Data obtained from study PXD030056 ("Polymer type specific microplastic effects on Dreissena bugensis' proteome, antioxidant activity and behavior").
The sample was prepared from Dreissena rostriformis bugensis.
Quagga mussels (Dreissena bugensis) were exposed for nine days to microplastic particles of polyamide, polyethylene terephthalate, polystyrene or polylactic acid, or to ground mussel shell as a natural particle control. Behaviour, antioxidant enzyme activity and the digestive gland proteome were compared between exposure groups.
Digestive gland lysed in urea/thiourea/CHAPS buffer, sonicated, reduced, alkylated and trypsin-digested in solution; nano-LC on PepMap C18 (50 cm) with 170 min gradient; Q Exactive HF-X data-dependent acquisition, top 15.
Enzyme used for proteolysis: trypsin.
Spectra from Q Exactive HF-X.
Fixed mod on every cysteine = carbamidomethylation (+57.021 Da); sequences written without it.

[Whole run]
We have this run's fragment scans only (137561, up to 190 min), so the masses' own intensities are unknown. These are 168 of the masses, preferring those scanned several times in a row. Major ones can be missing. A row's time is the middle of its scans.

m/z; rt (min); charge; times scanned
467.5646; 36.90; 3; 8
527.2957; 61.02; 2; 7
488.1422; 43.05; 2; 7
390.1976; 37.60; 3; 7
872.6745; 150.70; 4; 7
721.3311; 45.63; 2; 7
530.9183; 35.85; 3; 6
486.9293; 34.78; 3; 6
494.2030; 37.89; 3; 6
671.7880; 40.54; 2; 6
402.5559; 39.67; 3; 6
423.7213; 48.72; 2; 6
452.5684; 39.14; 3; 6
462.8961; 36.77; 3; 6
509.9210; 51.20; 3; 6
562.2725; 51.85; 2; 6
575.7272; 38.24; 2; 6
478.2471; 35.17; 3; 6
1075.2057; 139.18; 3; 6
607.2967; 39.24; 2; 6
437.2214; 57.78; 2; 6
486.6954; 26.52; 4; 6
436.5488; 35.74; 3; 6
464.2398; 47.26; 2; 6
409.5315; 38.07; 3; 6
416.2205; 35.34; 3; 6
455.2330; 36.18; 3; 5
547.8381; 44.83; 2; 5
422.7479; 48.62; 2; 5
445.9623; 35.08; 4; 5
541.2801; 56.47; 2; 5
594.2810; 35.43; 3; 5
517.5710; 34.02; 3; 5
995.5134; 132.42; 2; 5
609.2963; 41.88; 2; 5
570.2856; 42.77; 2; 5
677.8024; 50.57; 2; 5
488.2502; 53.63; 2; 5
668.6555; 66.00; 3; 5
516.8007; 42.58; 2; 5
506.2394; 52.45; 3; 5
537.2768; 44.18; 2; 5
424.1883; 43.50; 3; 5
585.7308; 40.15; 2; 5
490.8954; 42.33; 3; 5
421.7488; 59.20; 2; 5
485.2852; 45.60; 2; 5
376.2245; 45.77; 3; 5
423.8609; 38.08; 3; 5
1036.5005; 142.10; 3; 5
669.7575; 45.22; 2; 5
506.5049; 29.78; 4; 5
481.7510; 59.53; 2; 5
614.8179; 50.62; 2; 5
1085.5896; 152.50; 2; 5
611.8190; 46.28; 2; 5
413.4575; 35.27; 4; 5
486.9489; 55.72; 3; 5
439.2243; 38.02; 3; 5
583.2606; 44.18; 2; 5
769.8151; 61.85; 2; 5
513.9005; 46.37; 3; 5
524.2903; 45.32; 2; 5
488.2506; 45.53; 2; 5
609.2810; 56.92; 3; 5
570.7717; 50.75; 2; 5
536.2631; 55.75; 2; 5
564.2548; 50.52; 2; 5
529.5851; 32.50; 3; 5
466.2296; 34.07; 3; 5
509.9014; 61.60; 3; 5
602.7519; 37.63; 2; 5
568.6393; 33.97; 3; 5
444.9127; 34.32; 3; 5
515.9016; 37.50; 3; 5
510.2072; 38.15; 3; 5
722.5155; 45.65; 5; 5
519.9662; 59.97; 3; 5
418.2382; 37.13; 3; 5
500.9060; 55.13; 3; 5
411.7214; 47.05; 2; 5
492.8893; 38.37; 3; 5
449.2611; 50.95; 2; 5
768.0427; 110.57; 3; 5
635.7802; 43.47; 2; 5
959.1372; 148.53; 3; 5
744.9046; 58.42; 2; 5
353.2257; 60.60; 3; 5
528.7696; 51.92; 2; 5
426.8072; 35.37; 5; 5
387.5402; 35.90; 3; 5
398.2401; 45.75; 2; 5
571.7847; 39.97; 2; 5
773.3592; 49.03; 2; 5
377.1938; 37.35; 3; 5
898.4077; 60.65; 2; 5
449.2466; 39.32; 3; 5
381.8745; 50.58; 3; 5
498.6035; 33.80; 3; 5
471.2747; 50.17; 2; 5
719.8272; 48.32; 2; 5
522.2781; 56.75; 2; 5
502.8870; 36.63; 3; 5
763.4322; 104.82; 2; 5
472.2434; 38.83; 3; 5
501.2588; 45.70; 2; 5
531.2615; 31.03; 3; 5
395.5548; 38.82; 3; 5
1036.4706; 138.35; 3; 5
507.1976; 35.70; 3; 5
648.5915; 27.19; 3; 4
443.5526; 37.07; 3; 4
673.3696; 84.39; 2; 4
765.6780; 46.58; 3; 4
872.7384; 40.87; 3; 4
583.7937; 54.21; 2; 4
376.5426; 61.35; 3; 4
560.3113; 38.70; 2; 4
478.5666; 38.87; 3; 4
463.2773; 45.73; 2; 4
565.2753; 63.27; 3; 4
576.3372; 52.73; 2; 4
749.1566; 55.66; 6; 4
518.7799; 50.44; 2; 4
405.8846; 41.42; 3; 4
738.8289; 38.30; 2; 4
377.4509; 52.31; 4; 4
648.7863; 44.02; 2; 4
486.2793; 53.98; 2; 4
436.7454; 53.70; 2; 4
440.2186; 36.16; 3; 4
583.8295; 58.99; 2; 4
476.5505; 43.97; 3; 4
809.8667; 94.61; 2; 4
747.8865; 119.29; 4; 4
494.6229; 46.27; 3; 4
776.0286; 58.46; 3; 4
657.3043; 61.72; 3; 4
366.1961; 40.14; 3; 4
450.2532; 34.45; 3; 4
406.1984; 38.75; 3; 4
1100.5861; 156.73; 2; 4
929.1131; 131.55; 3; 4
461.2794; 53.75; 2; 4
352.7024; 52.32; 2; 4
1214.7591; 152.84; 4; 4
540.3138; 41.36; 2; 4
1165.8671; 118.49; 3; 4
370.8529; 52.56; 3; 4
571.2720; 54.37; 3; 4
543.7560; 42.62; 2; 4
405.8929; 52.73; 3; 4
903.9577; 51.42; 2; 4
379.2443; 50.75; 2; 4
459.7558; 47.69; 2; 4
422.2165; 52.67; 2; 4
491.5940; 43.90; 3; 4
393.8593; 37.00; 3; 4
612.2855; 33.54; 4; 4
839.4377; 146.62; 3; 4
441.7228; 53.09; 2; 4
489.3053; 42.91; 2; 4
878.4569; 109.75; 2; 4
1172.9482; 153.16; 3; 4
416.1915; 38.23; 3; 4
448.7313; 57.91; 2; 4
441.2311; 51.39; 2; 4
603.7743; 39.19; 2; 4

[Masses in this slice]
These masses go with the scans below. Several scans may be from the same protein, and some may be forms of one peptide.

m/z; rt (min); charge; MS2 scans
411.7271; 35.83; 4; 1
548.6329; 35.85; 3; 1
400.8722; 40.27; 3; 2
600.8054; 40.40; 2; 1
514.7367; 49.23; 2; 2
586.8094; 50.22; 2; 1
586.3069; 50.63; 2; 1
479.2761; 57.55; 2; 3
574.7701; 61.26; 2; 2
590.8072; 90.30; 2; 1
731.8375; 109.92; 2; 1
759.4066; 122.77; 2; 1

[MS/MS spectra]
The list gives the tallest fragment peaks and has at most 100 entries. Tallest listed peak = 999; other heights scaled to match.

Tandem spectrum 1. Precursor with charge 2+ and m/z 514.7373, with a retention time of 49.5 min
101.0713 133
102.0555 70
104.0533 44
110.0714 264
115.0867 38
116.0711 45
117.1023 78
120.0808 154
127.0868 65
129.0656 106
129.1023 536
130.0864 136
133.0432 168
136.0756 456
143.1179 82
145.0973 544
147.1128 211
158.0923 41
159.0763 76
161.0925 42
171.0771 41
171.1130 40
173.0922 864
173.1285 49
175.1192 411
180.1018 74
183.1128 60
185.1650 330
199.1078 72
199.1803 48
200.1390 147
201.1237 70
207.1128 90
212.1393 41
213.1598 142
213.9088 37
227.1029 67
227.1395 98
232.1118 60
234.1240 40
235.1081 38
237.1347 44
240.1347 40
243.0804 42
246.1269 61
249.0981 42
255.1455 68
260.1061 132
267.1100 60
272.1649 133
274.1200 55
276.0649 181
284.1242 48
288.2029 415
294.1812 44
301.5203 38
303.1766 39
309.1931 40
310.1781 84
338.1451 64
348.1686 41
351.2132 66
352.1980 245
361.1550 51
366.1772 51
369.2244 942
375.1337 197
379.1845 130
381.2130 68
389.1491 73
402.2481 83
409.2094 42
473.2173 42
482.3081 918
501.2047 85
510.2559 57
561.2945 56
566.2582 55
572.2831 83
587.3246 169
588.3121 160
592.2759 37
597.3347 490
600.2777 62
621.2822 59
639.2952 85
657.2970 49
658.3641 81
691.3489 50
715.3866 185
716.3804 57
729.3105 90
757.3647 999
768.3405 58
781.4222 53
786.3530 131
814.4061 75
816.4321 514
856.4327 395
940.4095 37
Annotation:
y1	147.1128
y2	310.1781
y3	381.2130
y4	510.2559
y5	639.2952
b2	129.0656
y1-H2O	129.1023
y1-NH3	130.0864
y5-H2O	621.2822
y8-NH3	940.4095
b5-H2O	501.2047
a2	101.0713
immonium E	102.0555
immonium F	120.0808
immonium Y	136.0756
Ranked matches:
* AGNFEEAYK (prob. 90%)
Probably co-isolated: TAVCDIPPR [z=2] - b2 173.0922, y1 175.1192, y3 369.2244, y4 482.3081, y5 597.3347, y6 757.3647, y7 856.4327

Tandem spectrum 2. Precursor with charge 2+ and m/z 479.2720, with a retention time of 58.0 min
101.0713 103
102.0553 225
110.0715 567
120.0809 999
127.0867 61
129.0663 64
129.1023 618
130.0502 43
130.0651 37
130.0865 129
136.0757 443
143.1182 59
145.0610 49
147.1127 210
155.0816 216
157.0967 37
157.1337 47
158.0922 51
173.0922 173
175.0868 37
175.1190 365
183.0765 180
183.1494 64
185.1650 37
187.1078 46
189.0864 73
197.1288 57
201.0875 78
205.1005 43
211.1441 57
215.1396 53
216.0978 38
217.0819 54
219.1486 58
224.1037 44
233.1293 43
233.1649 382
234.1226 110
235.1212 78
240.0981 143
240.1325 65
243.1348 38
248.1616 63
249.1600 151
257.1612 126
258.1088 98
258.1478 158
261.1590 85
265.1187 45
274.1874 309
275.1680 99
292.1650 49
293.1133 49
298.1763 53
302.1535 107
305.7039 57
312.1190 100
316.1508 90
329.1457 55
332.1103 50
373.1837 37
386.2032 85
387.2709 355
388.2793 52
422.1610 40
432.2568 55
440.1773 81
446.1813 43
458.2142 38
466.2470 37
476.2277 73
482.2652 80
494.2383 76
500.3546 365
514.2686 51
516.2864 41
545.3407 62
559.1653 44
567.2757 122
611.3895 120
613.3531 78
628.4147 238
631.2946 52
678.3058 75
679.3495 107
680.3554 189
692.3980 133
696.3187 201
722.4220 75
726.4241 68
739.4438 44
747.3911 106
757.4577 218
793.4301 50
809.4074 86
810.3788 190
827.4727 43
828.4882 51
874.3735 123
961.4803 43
Annotation:
y1	175.1190
y2	274.1874
y3	387.2709
y4	500.3546
y5	628.4147
y6	757.4577
y7	828.4882
b2	201.0875
y1-NH3	158.0922
y2-NH3	257.1612
y5-NH3	611.3895
y6-H2O	739.4438
b2-H2O	183.0765
b3-H2O	312.1190
b4-H2O	440.1773
a1	102.0553
a2	173.0922
internal AEQ	329.1457
immonium Q	101.0713
Ranked matches:
* EAEQLIVR (prob. 99%)

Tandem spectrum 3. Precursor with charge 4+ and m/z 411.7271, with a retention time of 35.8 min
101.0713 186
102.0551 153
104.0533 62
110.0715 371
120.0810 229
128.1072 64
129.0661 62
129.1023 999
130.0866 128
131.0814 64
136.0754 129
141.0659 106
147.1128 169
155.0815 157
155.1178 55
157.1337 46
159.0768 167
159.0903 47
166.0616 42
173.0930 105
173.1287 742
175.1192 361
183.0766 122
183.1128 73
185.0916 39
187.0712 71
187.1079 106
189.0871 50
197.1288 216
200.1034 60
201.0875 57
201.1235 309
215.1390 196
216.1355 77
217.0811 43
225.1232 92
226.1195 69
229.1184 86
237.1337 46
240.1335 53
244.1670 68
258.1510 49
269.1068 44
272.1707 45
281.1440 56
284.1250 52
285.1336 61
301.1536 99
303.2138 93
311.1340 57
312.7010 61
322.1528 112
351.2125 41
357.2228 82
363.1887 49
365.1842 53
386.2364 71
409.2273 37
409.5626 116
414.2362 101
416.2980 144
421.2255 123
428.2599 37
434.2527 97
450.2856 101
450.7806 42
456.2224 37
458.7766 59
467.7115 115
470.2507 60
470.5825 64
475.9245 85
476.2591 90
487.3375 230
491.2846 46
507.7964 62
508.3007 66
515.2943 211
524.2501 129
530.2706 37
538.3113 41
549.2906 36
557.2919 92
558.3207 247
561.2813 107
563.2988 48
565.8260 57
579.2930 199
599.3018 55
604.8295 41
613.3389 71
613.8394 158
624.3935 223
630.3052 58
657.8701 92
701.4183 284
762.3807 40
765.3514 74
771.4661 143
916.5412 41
Annotation:
y1	175.1192
y2	303.2138
y3	416.2980
y4	487.3375
y4++	244.1670
y5	624.3935
y5++	312.7010
y6	771.4661
y6++	386.2364
y7++	450.2856
y8++	507.7964
y9++	558.3207
y11++	657.8701
b2	201.1235
b6	630.3052
b10++	579.2930
y10-H2O++	613.3389
y10-NH3++	613.8394
b2-H2O	183.1128
a2	173.1287
internal AQT	301.1536
immonium Q	101.0713
immonium E	102.0551
immonium H	110.0715
immonium F	120.0810
y8++ isotope	508.3007
Ranked matches:
* TVEAQTDKFHAIKR (prob. 99%)

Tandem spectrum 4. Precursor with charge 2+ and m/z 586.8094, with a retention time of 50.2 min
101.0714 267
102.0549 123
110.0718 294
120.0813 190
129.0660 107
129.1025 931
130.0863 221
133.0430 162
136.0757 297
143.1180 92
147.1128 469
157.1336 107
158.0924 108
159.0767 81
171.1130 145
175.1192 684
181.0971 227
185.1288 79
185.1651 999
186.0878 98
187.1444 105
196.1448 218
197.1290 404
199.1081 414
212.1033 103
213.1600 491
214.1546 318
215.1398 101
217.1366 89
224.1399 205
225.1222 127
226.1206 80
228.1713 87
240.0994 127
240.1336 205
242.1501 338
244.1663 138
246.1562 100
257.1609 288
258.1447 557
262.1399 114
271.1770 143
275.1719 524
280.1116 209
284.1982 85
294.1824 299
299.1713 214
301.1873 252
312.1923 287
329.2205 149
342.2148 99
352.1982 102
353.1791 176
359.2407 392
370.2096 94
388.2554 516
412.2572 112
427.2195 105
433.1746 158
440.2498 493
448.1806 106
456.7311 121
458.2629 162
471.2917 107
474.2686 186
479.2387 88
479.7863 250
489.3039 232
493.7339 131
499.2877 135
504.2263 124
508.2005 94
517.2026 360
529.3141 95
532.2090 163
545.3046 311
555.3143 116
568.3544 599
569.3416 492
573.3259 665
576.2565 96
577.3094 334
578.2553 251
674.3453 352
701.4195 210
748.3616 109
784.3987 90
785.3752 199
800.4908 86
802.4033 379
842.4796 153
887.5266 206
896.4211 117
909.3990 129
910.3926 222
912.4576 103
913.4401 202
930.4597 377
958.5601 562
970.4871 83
Annotation:
y1	175.1192
y2	246.1562
y3	359.2407
y4	474.2686
y5	545.3046
y6	674.3453
y7	802.4033
y8	930.4597
b2	242.1501
b3	370.2096
y1-NH3	158.0924
y7-H2O	784.3987
y7-NH3	785.3752
y8-H2O	912.4576
y8-NH3	913.4401
y8-H2O++	456.7311
b2-H2O	224.1399
b2-NH3	225.1222
b3-H2O	352.1982
b3-NH3	353.1791
a1	101.0714
a2	214.1546
a3	342.2148
immonium E	102.0549
Ranked matches:
* QLQQEADLAR with an M+1 precursor (prob. 99%)

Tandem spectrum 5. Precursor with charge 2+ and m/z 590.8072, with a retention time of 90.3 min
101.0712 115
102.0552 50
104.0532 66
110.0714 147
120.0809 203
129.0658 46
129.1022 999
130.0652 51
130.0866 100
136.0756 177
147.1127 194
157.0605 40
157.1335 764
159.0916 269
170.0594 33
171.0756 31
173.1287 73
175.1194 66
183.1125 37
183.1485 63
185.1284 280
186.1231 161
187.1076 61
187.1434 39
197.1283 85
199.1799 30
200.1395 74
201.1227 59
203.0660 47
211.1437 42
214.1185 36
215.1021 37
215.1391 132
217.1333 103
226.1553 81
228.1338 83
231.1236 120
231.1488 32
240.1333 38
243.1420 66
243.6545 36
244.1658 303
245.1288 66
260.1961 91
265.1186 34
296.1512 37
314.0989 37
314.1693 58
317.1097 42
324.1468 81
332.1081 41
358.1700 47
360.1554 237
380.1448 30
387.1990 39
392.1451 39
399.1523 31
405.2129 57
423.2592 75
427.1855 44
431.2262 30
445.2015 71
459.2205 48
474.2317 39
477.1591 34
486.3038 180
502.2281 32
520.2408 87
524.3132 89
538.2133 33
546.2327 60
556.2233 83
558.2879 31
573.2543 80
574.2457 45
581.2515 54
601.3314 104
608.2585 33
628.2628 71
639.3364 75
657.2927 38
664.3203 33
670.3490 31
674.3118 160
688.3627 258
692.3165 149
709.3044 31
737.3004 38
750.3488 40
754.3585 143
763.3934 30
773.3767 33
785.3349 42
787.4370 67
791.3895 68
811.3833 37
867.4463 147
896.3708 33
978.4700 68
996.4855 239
Annotation:
y1	147.1127
y2	260.1961
y3	423.2592
y4	524.3132
y5	639.3364
y6	754.3585
y7	867.4463
y8	996.4855
b2	185.1284
b3	314.1693
y1-H2O	129.1022
y1-NH3	130.0866
y8-H2O	978.4700
a2	157.1335
internal DDT-H2O	314.0989
internal DDT	332.1081
internal DTY	380.1448
immonium E	102.0552
immonium Y	136.0756
Ranked matches:
* AIELDDTYLK (prob. 99%)

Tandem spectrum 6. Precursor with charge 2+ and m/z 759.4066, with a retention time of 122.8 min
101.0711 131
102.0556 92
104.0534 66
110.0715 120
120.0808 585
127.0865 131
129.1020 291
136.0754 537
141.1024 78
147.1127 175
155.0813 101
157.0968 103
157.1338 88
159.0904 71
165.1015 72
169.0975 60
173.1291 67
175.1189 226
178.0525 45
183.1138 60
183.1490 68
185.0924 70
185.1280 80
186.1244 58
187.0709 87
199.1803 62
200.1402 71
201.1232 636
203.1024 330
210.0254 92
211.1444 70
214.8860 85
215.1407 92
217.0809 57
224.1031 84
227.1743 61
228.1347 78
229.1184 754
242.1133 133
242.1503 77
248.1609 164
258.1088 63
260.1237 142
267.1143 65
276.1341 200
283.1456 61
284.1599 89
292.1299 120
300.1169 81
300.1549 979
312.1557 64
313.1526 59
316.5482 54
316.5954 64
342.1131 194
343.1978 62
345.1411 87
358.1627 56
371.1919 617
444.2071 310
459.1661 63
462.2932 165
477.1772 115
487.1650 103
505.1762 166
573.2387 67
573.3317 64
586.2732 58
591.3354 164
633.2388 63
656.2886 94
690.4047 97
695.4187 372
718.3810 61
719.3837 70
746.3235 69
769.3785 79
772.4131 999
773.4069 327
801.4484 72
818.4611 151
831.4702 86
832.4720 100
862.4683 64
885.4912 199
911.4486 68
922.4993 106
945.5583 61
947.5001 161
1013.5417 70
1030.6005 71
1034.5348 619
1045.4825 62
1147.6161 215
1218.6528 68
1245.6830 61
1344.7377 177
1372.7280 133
Annotation:
y1	147.1127
y2	248.1609
y4	462.2932
y5	591.3354
y6	690.4047
y7	818.4611
y8	947.5001
y9	1034.5348
y10	1147.6161
y11	1218.6528
b2	229.1184
b3	300.1549
b4	371.1919
y1-H2O	129.1020
y5-H2O	573.3317
a2	201.1232
a4	343.1978
internal SEQ	345.1411
internal SEQV	444.2071
immonium Q	101.0711
immonium E	102.0556
Ranked matches:
* DLAAISEQVETITK (prob. 99%)

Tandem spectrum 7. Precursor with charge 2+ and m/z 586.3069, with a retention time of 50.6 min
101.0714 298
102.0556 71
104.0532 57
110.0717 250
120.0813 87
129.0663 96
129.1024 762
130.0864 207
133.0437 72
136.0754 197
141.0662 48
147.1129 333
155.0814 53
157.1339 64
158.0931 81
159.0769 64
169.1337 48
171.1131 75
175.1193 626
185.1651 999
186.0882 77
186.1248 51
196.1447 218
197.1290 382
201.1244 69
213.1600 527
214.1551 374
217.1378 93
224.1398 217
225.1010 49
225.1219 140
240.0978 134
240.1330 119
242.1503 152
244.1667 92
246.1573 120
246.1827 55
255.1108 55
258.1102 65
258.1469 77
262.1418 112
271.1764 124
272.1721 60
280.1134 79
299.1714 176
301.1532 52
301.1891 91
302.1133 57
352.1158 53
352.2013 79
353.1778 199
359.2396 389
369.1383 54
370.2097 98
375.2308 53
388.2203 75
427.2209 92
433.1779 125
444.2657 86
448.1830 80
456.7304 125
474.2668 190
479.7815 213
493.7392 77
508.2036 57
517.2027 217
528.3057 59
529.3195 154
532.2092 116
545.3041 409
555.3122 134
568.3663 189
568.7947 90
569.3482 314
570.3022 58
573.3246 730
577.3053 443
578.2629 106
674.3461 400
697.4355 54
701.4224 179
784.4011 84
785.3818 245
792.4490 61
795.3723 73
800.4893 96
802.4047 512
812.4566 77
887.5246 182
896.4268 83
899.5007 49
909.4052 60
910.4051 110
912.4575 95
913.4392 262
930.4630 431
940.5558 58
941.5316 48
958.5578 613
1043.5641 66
Annotation:
y1	175.1193
y2	246.1573
y3	359.2396
y4	474.2668
y5	545.3041
y6	674.3461
y7	802.4047
y8	930.4630
b2	242.1503
b3	370.2097
y1-NH3	158.0931
y7-H2O	784.4011
y7-NH3	785.3818
y8-H2O	912.4575
y8-NH3	913.4392
y8-H2O++	456.7304
b2-H2O	224.1398
b2-NH3	225.1219
b3-H2O	352.2013
b3-NH3	353.1778
a1	101.0714
a2	214.1551
parent-H2O++	577.3053
immonium E	102.0556
Ranked matches:
* QLQQEADLAR (prob. 99%)

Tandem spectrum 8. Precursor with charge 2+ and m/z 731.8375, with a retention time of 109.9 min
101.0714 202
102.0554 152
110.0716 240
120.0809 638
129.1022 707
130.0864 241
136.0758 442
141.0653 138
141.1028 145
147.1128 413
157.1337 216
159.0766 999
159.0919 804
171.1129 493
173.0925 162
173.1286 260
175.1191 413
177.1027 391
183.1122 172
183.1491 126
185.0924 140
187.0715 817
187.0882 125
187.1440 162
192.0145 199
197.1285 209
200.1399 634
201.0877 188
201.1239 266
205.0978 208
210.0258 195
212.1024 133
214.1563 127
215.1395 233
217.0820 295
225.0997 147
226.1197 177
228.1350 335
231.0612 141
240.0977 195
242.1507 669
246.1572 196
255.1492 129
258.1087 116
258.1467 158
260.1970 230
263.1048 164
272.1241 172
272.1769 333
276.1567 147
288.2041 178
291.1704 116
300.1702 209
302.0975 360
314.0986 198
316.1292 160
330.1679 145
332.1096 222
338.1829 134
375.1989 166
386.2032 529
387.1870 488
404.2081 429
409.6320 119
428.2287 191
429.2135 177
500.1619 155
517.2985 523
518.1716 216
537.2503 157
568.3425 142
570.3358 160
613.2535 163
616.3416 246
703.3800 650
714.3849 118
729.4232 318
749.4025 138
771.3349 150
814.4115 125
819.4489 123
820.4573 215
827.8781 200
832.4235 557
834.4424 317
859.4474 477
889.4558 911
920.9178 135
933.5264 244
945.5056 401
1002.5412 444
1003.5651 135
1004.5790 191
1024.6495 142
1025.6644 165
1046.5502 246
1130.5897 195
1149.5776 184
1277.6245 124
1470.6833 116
Annotation:
y1	147.1128
y2	276.1567
y3	404.2081
y4	517.2985
y5	703.3800
y6	832.4235
y7	945.5056
y8	1046.5502
b2	187.0715
b3	302.0975
b5	518.1716
y1-H2O	129.1022
y1-NH3	130.0864
y2-H2O	258.1467
y3-H2O	386.2032
y3-NH3	387.1870
y6-H2O	814.4115
b5-H2O	500.1619
b6-H2O	613.2535
a2	159.0766
internal DDT-H2O	314.0986
internal DTL	330.1679
internal DDT	332.1096
internal WIQ	428.2287
internal LEW	429.2135
immonium Q	101.0714
immonium E	102.0554
immonium W	159.0919
Ranked matches:
* DADDTLEWIQEK (prob. 99%)

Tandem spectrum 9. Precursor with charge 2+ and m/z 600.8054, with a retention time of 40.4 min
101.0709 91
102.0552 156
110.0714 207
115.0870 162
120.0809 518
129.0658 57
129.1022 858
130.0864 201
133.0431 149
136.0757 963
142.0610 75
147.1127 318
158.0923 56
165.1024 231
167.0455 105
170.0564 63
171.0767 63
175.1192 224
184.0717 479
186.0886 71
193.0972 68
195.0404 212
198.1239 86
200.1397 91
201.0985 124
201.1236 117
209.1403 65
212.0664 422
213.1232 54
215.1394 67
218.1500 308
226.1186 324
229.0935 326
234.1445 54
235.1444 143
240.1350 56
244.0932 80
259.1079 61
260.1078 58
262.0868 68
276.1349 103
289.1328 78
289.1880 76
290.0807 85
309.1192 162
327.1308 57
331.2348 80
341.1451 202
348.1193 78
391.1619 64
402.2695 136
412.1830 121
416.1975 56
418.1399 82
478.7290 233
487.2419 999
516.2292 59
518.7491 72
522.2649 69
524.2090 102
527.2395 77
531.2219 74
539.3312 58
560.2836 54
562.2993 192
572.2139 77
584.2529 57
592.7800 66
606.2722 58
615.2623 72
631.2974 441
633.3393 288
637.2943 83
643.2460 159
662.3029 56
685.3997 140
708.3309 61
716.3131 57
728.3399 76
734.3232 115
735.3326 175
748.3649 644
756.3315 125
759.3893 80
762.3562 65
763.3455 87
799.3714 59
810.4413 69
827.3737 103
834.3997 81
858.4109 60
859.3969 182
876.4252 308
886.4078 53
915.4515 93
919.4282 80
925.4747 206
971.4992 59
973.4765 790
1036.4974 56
Annotation:
y1	147.1127
y2	218.1500
y3	289.1880
y4	402.2695
y5	539.3312
y8	810.4413
y9	925.4747
b2	276.1349
b3	391.1619
y1-H2O	129.1022
y1-NH3	130.0864
y2-H2O	200.1397
y2-NH3	201.1236
b2-NH3	259.1079
b10-H2O++	518.7491
immonium Q	101.0709
immonium E	102.0552
immonium H	110.0714
immonium F	120.0809
Ranked matches:
* FQDAAEHIAAK (prob. 99%)
Probably co-isolated: NNPQDACALAK [z=2] - b2 229.0935, y3 331.2348, y5 562.2993, y6 633.3393, y7 748.3649, y8 876.4252, y9 973.4765

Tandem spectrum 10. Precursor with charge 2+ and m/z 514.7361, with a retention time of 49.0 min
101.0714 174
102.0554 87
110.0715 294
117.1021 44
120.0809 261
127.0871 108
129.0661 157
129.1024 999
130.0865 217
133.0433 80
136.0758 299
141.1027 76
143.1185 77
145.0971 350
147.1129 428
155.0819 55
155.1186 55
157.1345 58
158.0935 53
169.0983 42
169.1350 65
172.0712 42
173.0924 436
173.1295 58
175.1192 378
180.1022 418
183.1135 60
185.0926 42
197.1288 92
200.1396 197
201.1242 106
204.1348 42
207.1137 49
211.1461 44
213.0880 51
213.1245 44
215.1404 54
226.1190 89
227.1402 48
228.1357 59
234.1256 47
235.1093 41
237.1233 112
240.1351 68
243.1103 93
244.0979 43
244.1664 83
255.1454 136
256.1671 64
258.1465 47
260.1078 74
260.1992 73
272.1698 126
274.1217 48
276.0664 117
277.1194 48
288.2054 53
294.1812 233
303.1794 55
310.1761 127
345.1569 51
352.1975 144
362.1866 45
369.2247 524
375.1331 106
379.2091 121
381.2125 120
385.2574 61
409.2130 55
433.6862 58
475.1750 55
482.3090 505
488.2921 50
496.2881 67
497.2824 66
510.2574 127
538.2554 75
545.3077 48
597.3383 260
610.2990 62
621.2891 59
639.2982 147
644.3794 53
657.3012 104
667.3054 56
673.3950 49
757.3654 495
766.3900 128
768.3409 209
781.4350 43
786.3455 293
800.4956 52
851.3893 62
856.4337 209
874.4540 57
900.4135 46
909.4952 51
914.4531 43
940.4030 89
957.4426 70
The same precursor as scan 1 and at about the same time. The peaks in common include scan 1's b2, y1, y2, y3, y4 and y5.
Annotation:
y1	147.1129
y2	310.1761
y3	381.2125
y4	510.2574
y5	639.2982
y7	900.4135
y8	957.4426
b2	129.0661
b3	243.1103
y1-H2O	129.1024
y1-NH3	130.0865
y5-H2O	621.2891
y8-NH3	940.4030
a2	101.0714
immonium E	102.0554
immonium F	120.0809
immonium Y	136.0758
Ranked matches:
* AGNFEEAYK (prob. 99%)
Probably co-isolated: TAVCDIPPR [z=2] - b2 173.0924, y1 175.1192, y2 272.1698, y3 369.2247, y4 482.3090, y5 597.3383, y6 757.3654, y7 856.4337

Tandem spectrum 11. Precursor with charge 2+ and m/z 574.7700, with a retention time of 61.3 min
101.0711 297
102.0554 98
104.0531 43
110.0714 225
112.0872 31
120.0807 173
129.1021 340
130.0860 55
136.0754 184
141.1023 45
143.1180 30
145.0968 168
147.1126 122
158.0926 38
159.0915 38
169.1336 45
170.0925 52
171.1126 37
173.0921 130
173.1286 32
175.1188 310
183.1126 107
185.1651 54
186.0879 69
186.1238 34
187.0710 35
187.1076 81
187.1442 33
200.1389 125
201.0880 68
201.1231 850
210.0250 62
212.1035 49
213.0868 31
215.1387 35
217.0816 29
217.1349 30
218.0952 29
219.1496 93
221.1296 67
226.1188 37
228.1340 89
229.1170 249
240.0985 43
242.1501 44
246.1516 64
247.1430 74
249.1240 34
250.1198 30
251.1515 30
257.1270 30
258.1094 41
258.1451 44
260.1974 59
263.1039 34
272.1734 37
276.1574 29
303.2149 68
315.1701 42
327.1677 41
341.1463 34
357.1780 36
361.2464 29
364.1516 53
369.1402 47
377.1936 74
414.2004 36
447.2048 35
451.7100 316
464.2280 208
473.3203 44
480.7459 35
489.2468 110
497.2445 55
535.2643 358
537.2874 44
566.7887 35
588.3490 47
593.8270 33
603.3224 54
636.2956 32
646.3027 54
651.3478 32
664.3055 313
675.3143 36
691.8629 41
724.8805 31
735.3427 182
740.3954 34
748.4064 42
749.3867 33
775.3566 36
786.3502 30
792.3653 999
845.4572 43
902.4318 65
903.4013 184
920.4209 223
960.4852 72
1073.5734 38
Annotation:
y1	175.1188
y2	246.1516
y3	377.1936
y4	464.2280
y5	535.2643
y6	664.3055
y7	735.3427
y8	792.3653
y9	920.4209
b2	229.1170
b3	357.1780
b4	414.2004
y1-NH3	158.0926
y4-NH3	447.2048
y6-H2O	646.3027
y9-H2O++	451.7100
a2	201.1231
internal AE-CO	173.0921
internal QG	186.0879
internal AE	201.0880
internal GAE-H2O	240.0985
internal LQ	242.1501
internal GAE	258.1094
immonium Q	101.0711
immonium E	102.0554
immonium M	104.0531
immonium R-NH3	112.0872
Ranked matches:
* DLQGAEASMAR (prob. 99%)

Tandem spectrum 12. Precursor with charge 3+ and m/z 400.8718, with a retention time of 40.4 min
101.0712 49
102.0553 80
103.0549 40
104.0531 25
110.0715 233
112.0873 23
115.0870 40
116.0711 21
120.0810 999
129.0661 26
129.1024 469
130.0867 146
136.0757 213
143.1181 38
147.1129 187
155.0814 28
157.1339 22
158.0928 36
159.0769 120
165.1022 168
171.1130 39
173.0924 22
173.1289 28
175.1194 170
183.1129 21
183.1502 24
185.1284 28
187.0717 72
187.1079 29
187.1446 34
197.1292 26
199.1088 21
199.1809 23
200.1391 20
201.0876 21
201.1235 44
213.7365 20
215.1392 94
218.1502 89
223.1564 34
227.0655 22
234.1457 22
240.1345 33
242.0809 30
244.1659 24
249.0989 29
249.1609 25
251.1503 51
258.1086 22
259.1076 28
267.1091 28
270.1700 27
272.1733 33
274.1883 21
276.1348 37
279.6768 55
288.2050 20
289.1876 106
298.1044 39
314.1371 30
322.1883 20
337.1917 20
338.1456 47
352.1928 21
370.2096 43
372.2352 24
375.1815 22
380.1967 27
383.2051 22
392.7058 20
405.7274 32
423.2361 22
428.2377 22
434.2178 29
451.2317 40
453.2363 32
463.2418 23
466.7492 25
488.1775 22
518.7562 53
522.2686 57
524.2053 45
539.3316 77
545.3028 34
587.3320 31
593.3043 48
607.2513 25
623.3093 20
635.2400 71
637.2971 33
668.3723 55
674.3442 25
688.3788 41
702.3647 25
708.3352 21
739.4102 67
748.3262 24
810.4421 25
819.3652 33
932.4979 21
Same neutral mass as scan 9, in a different charge state and at about the same time. The peaks in common include scan 9's b2, y1, y2, y3, y5 and y8.
Annotation:
y1	147.1129
y2	218.1502
y3	289.1876
y5	539.3316
y5++	270.1700
y6	668.3723
y7	739.4102
y7++	370.2096
y8	810.4421
y8++	405.7274
y9++	463.2418
b2	276.1348
y1-H2O	129.1024
y1-NH3	130.0867
y2-H2O	200.1391
y2-NH3	201.1235
b2-NH3	259.1076
internal DAA	258.1086
internal HIA	322.1883
internal AEH	338.1456
internal EHI	380.1967
internal AEHI	451.2317
immonium Q	101.0712
immonium E	102.0553
immonium H	110.0715
immonium F	120.0810
Ranked matches:
* FQDAAEHIAAK (prob. 99%)

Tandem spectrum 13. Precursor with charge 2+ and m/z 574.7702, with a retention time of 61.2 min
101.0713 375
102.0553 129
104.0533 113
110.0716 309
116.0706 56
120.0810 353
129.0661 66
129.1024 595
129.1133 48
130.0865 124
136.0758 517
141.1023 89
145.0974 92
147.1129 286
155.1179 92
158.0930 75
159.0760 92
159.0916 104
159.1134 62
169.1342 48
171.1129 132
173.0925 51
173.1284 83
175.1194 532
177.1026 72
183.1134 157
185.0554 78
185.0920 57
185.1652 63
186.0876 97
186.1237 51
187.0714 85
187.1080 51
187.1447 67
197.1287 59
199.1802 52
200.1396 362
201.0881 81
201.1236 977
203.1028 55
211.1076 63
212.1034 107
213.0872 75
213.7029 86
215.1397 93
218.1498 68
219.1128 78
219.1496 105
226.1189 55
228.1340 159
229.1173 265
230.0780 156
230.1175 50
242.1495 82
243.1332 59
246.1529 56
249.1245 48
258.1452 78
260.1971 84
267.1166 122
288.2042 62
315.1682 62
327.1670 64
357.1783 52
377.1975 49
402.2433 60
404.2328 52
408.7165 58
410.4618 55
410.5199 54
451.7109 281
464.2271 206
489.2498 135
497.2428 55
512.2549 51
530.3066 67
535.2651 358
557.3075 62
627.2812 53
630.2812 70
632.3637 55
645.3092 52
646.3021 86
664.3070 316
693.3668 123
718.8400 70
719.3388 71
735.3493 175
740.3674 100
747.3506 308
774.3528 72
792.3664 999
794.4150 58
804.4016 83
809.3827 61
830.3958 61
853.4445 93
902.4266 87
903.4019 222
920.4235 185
Same precursor as scan 11 and at about the same time. Shared peaks include scan 11's y2, y3, y4, y5, y6, y7, y8 and y9.
Annotation:
y1	175.1194
y2	246.1529
y3	377.1975
y4	464.2271
y5	535.2651
y6	664.3070
y7	735.3493
y8	792.3664
y9	920.4235
b2	229.1173
b3	357.1783
b9	903.4019
y1-NH3	158.0930
y6-H2O	646.3021
y8-H2O	774.3528
y9-H2O	902.4266
y9-H2O++	451.7109
b2-H2O	211.1076
a2	201.1236
immonium Q	101.0713
immonium E	102.0553
immonium M	104.0533
immonium R	129.1133
Ranked matches:
* DLQGAEASMAR (prob. 99%)

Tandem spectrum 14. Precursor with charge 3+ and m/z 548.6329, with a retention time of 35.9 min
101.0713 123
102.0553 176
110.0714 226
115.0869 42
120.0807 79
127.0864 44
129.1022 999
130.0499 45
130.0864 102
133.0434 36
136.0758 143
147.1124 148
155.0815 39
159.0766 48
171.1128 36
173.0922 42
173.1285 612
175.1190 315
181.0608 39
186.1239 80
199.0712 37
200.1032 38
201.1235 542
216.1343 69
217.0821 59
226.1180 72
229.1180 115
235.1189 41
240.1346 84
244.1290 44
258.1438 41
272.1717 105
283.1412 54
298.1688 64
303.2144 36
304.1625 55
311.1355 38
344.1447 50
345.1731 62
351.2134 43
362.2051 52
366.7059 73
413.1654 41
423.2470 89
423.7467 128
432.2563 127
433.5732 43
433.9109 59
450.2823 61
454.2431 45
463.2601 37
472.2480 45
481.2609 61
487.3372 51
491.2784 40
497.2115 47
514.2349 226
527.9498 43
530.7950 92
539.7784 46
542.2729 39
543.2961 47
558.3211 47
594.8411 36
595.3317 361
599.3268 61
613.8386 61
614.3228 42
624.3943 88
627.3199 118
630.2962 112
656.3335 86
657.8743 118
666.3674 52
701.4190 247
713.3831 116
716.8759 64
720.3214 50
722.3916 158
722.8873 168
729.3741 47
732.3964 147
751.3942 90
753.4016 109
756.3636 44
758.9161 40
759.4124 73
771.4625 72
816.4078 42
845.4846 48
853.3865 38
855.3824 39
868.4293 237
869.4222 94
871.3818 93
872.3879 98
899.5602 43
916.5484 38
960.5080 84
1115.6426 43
Same neutral mass as scan 3, at another charge and at about the same time. Shared peaks include that scan's y1, y2, y4, y5, y6, y7++, y9++ and y11++.
Annotation:
y1	175.1190
y2	303.2144
y4	487.3372
y5	624.3943
y6	771.4625
y7	899.5602
y7++	450.2823
y9	1115.6426
y9++	558.3211
y11++	657.8743
y12++	722.3916
b2	201.1235
y10-NH3++	613.8386
y12-H2O++	713.3831
a2	173.1285
immonium Q	101.0713
immonium E	102.0553
immonium H	110.0714
immonium F	120.0807
y12++ isotope	722.8873
Ranked matches:
* TVEAQTDKFHAIKR (prob. 99%)
Probably co-isolated: KGDLTDVSKPLKSEK [z=3] - y1 147.1124, b2 186.1239, y6 701.4190, b7 729.3741, b8 816.4078, y8 916.5484

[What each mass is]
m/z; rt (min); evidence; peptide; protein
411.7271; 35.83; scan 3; TVEAQTDKFHAIKR; PH domain-containing protein (A0A9D4LCT7)
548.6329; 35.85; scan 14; TVEAQTDKFHAIKR; PH domain-containing protein (A0A9D4LCT7)
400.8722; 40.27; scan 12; FQDAAEHIAAK; PH domain-containing protein (A0A9D4LCT7)
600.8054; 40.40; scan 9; FQDAAEHIAAK; PH domain-containing protein (A0A9D4LCT7)
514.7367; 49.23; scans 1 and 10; AGNFEEAYK; J domain-containing protein (A0A9D4DJ97)
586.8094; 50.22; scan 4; QLQQEADLAR with an M+1 precursor; PH domain-containing protein (A0A9D4LCT7)
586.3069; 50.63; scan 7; QLQQEADLAR; PH domain-containing protein (A0A9D4LCT7)
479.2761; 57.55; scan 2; EAEQLIVR; PH domain-containing protein (A0A9D4LCT7)
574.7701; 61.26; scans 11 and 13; DLQGAEASMAR; PH domain-containing protein (A0A9D4LCT7)
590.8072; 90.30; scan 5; AIELDDTYLK; J domain-containing protein (A0A9D4DJ97)
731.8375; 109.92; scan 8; DADDTLEWIQEK; PH domain-containing protein (A0A9D4LCT7)
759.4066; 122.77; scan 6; DLAAISEQVETITK; PH domain-containing protein (A0A9D4LCT7)

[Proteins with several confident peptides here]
- Scans 1, 5 and 10: 2 peptides of J domain-containing protein (DPMN_183598, A0A9D4DJ97, Dreissena polymorpha). These scans cover residues 62-70 and 113-122 of its 384 residues.
- Scans 2, 3, 4, 6, 7, 8, 9, 11, 12, 13 and 14: 7 peptides of PH domain-containing protein (DPMN_097351, A0A9D4LCT7, Dreissena polymorpha). These scans cover residues 65-76, 105-137, 194-204, 317-330 and 343-352 of its 842 residues.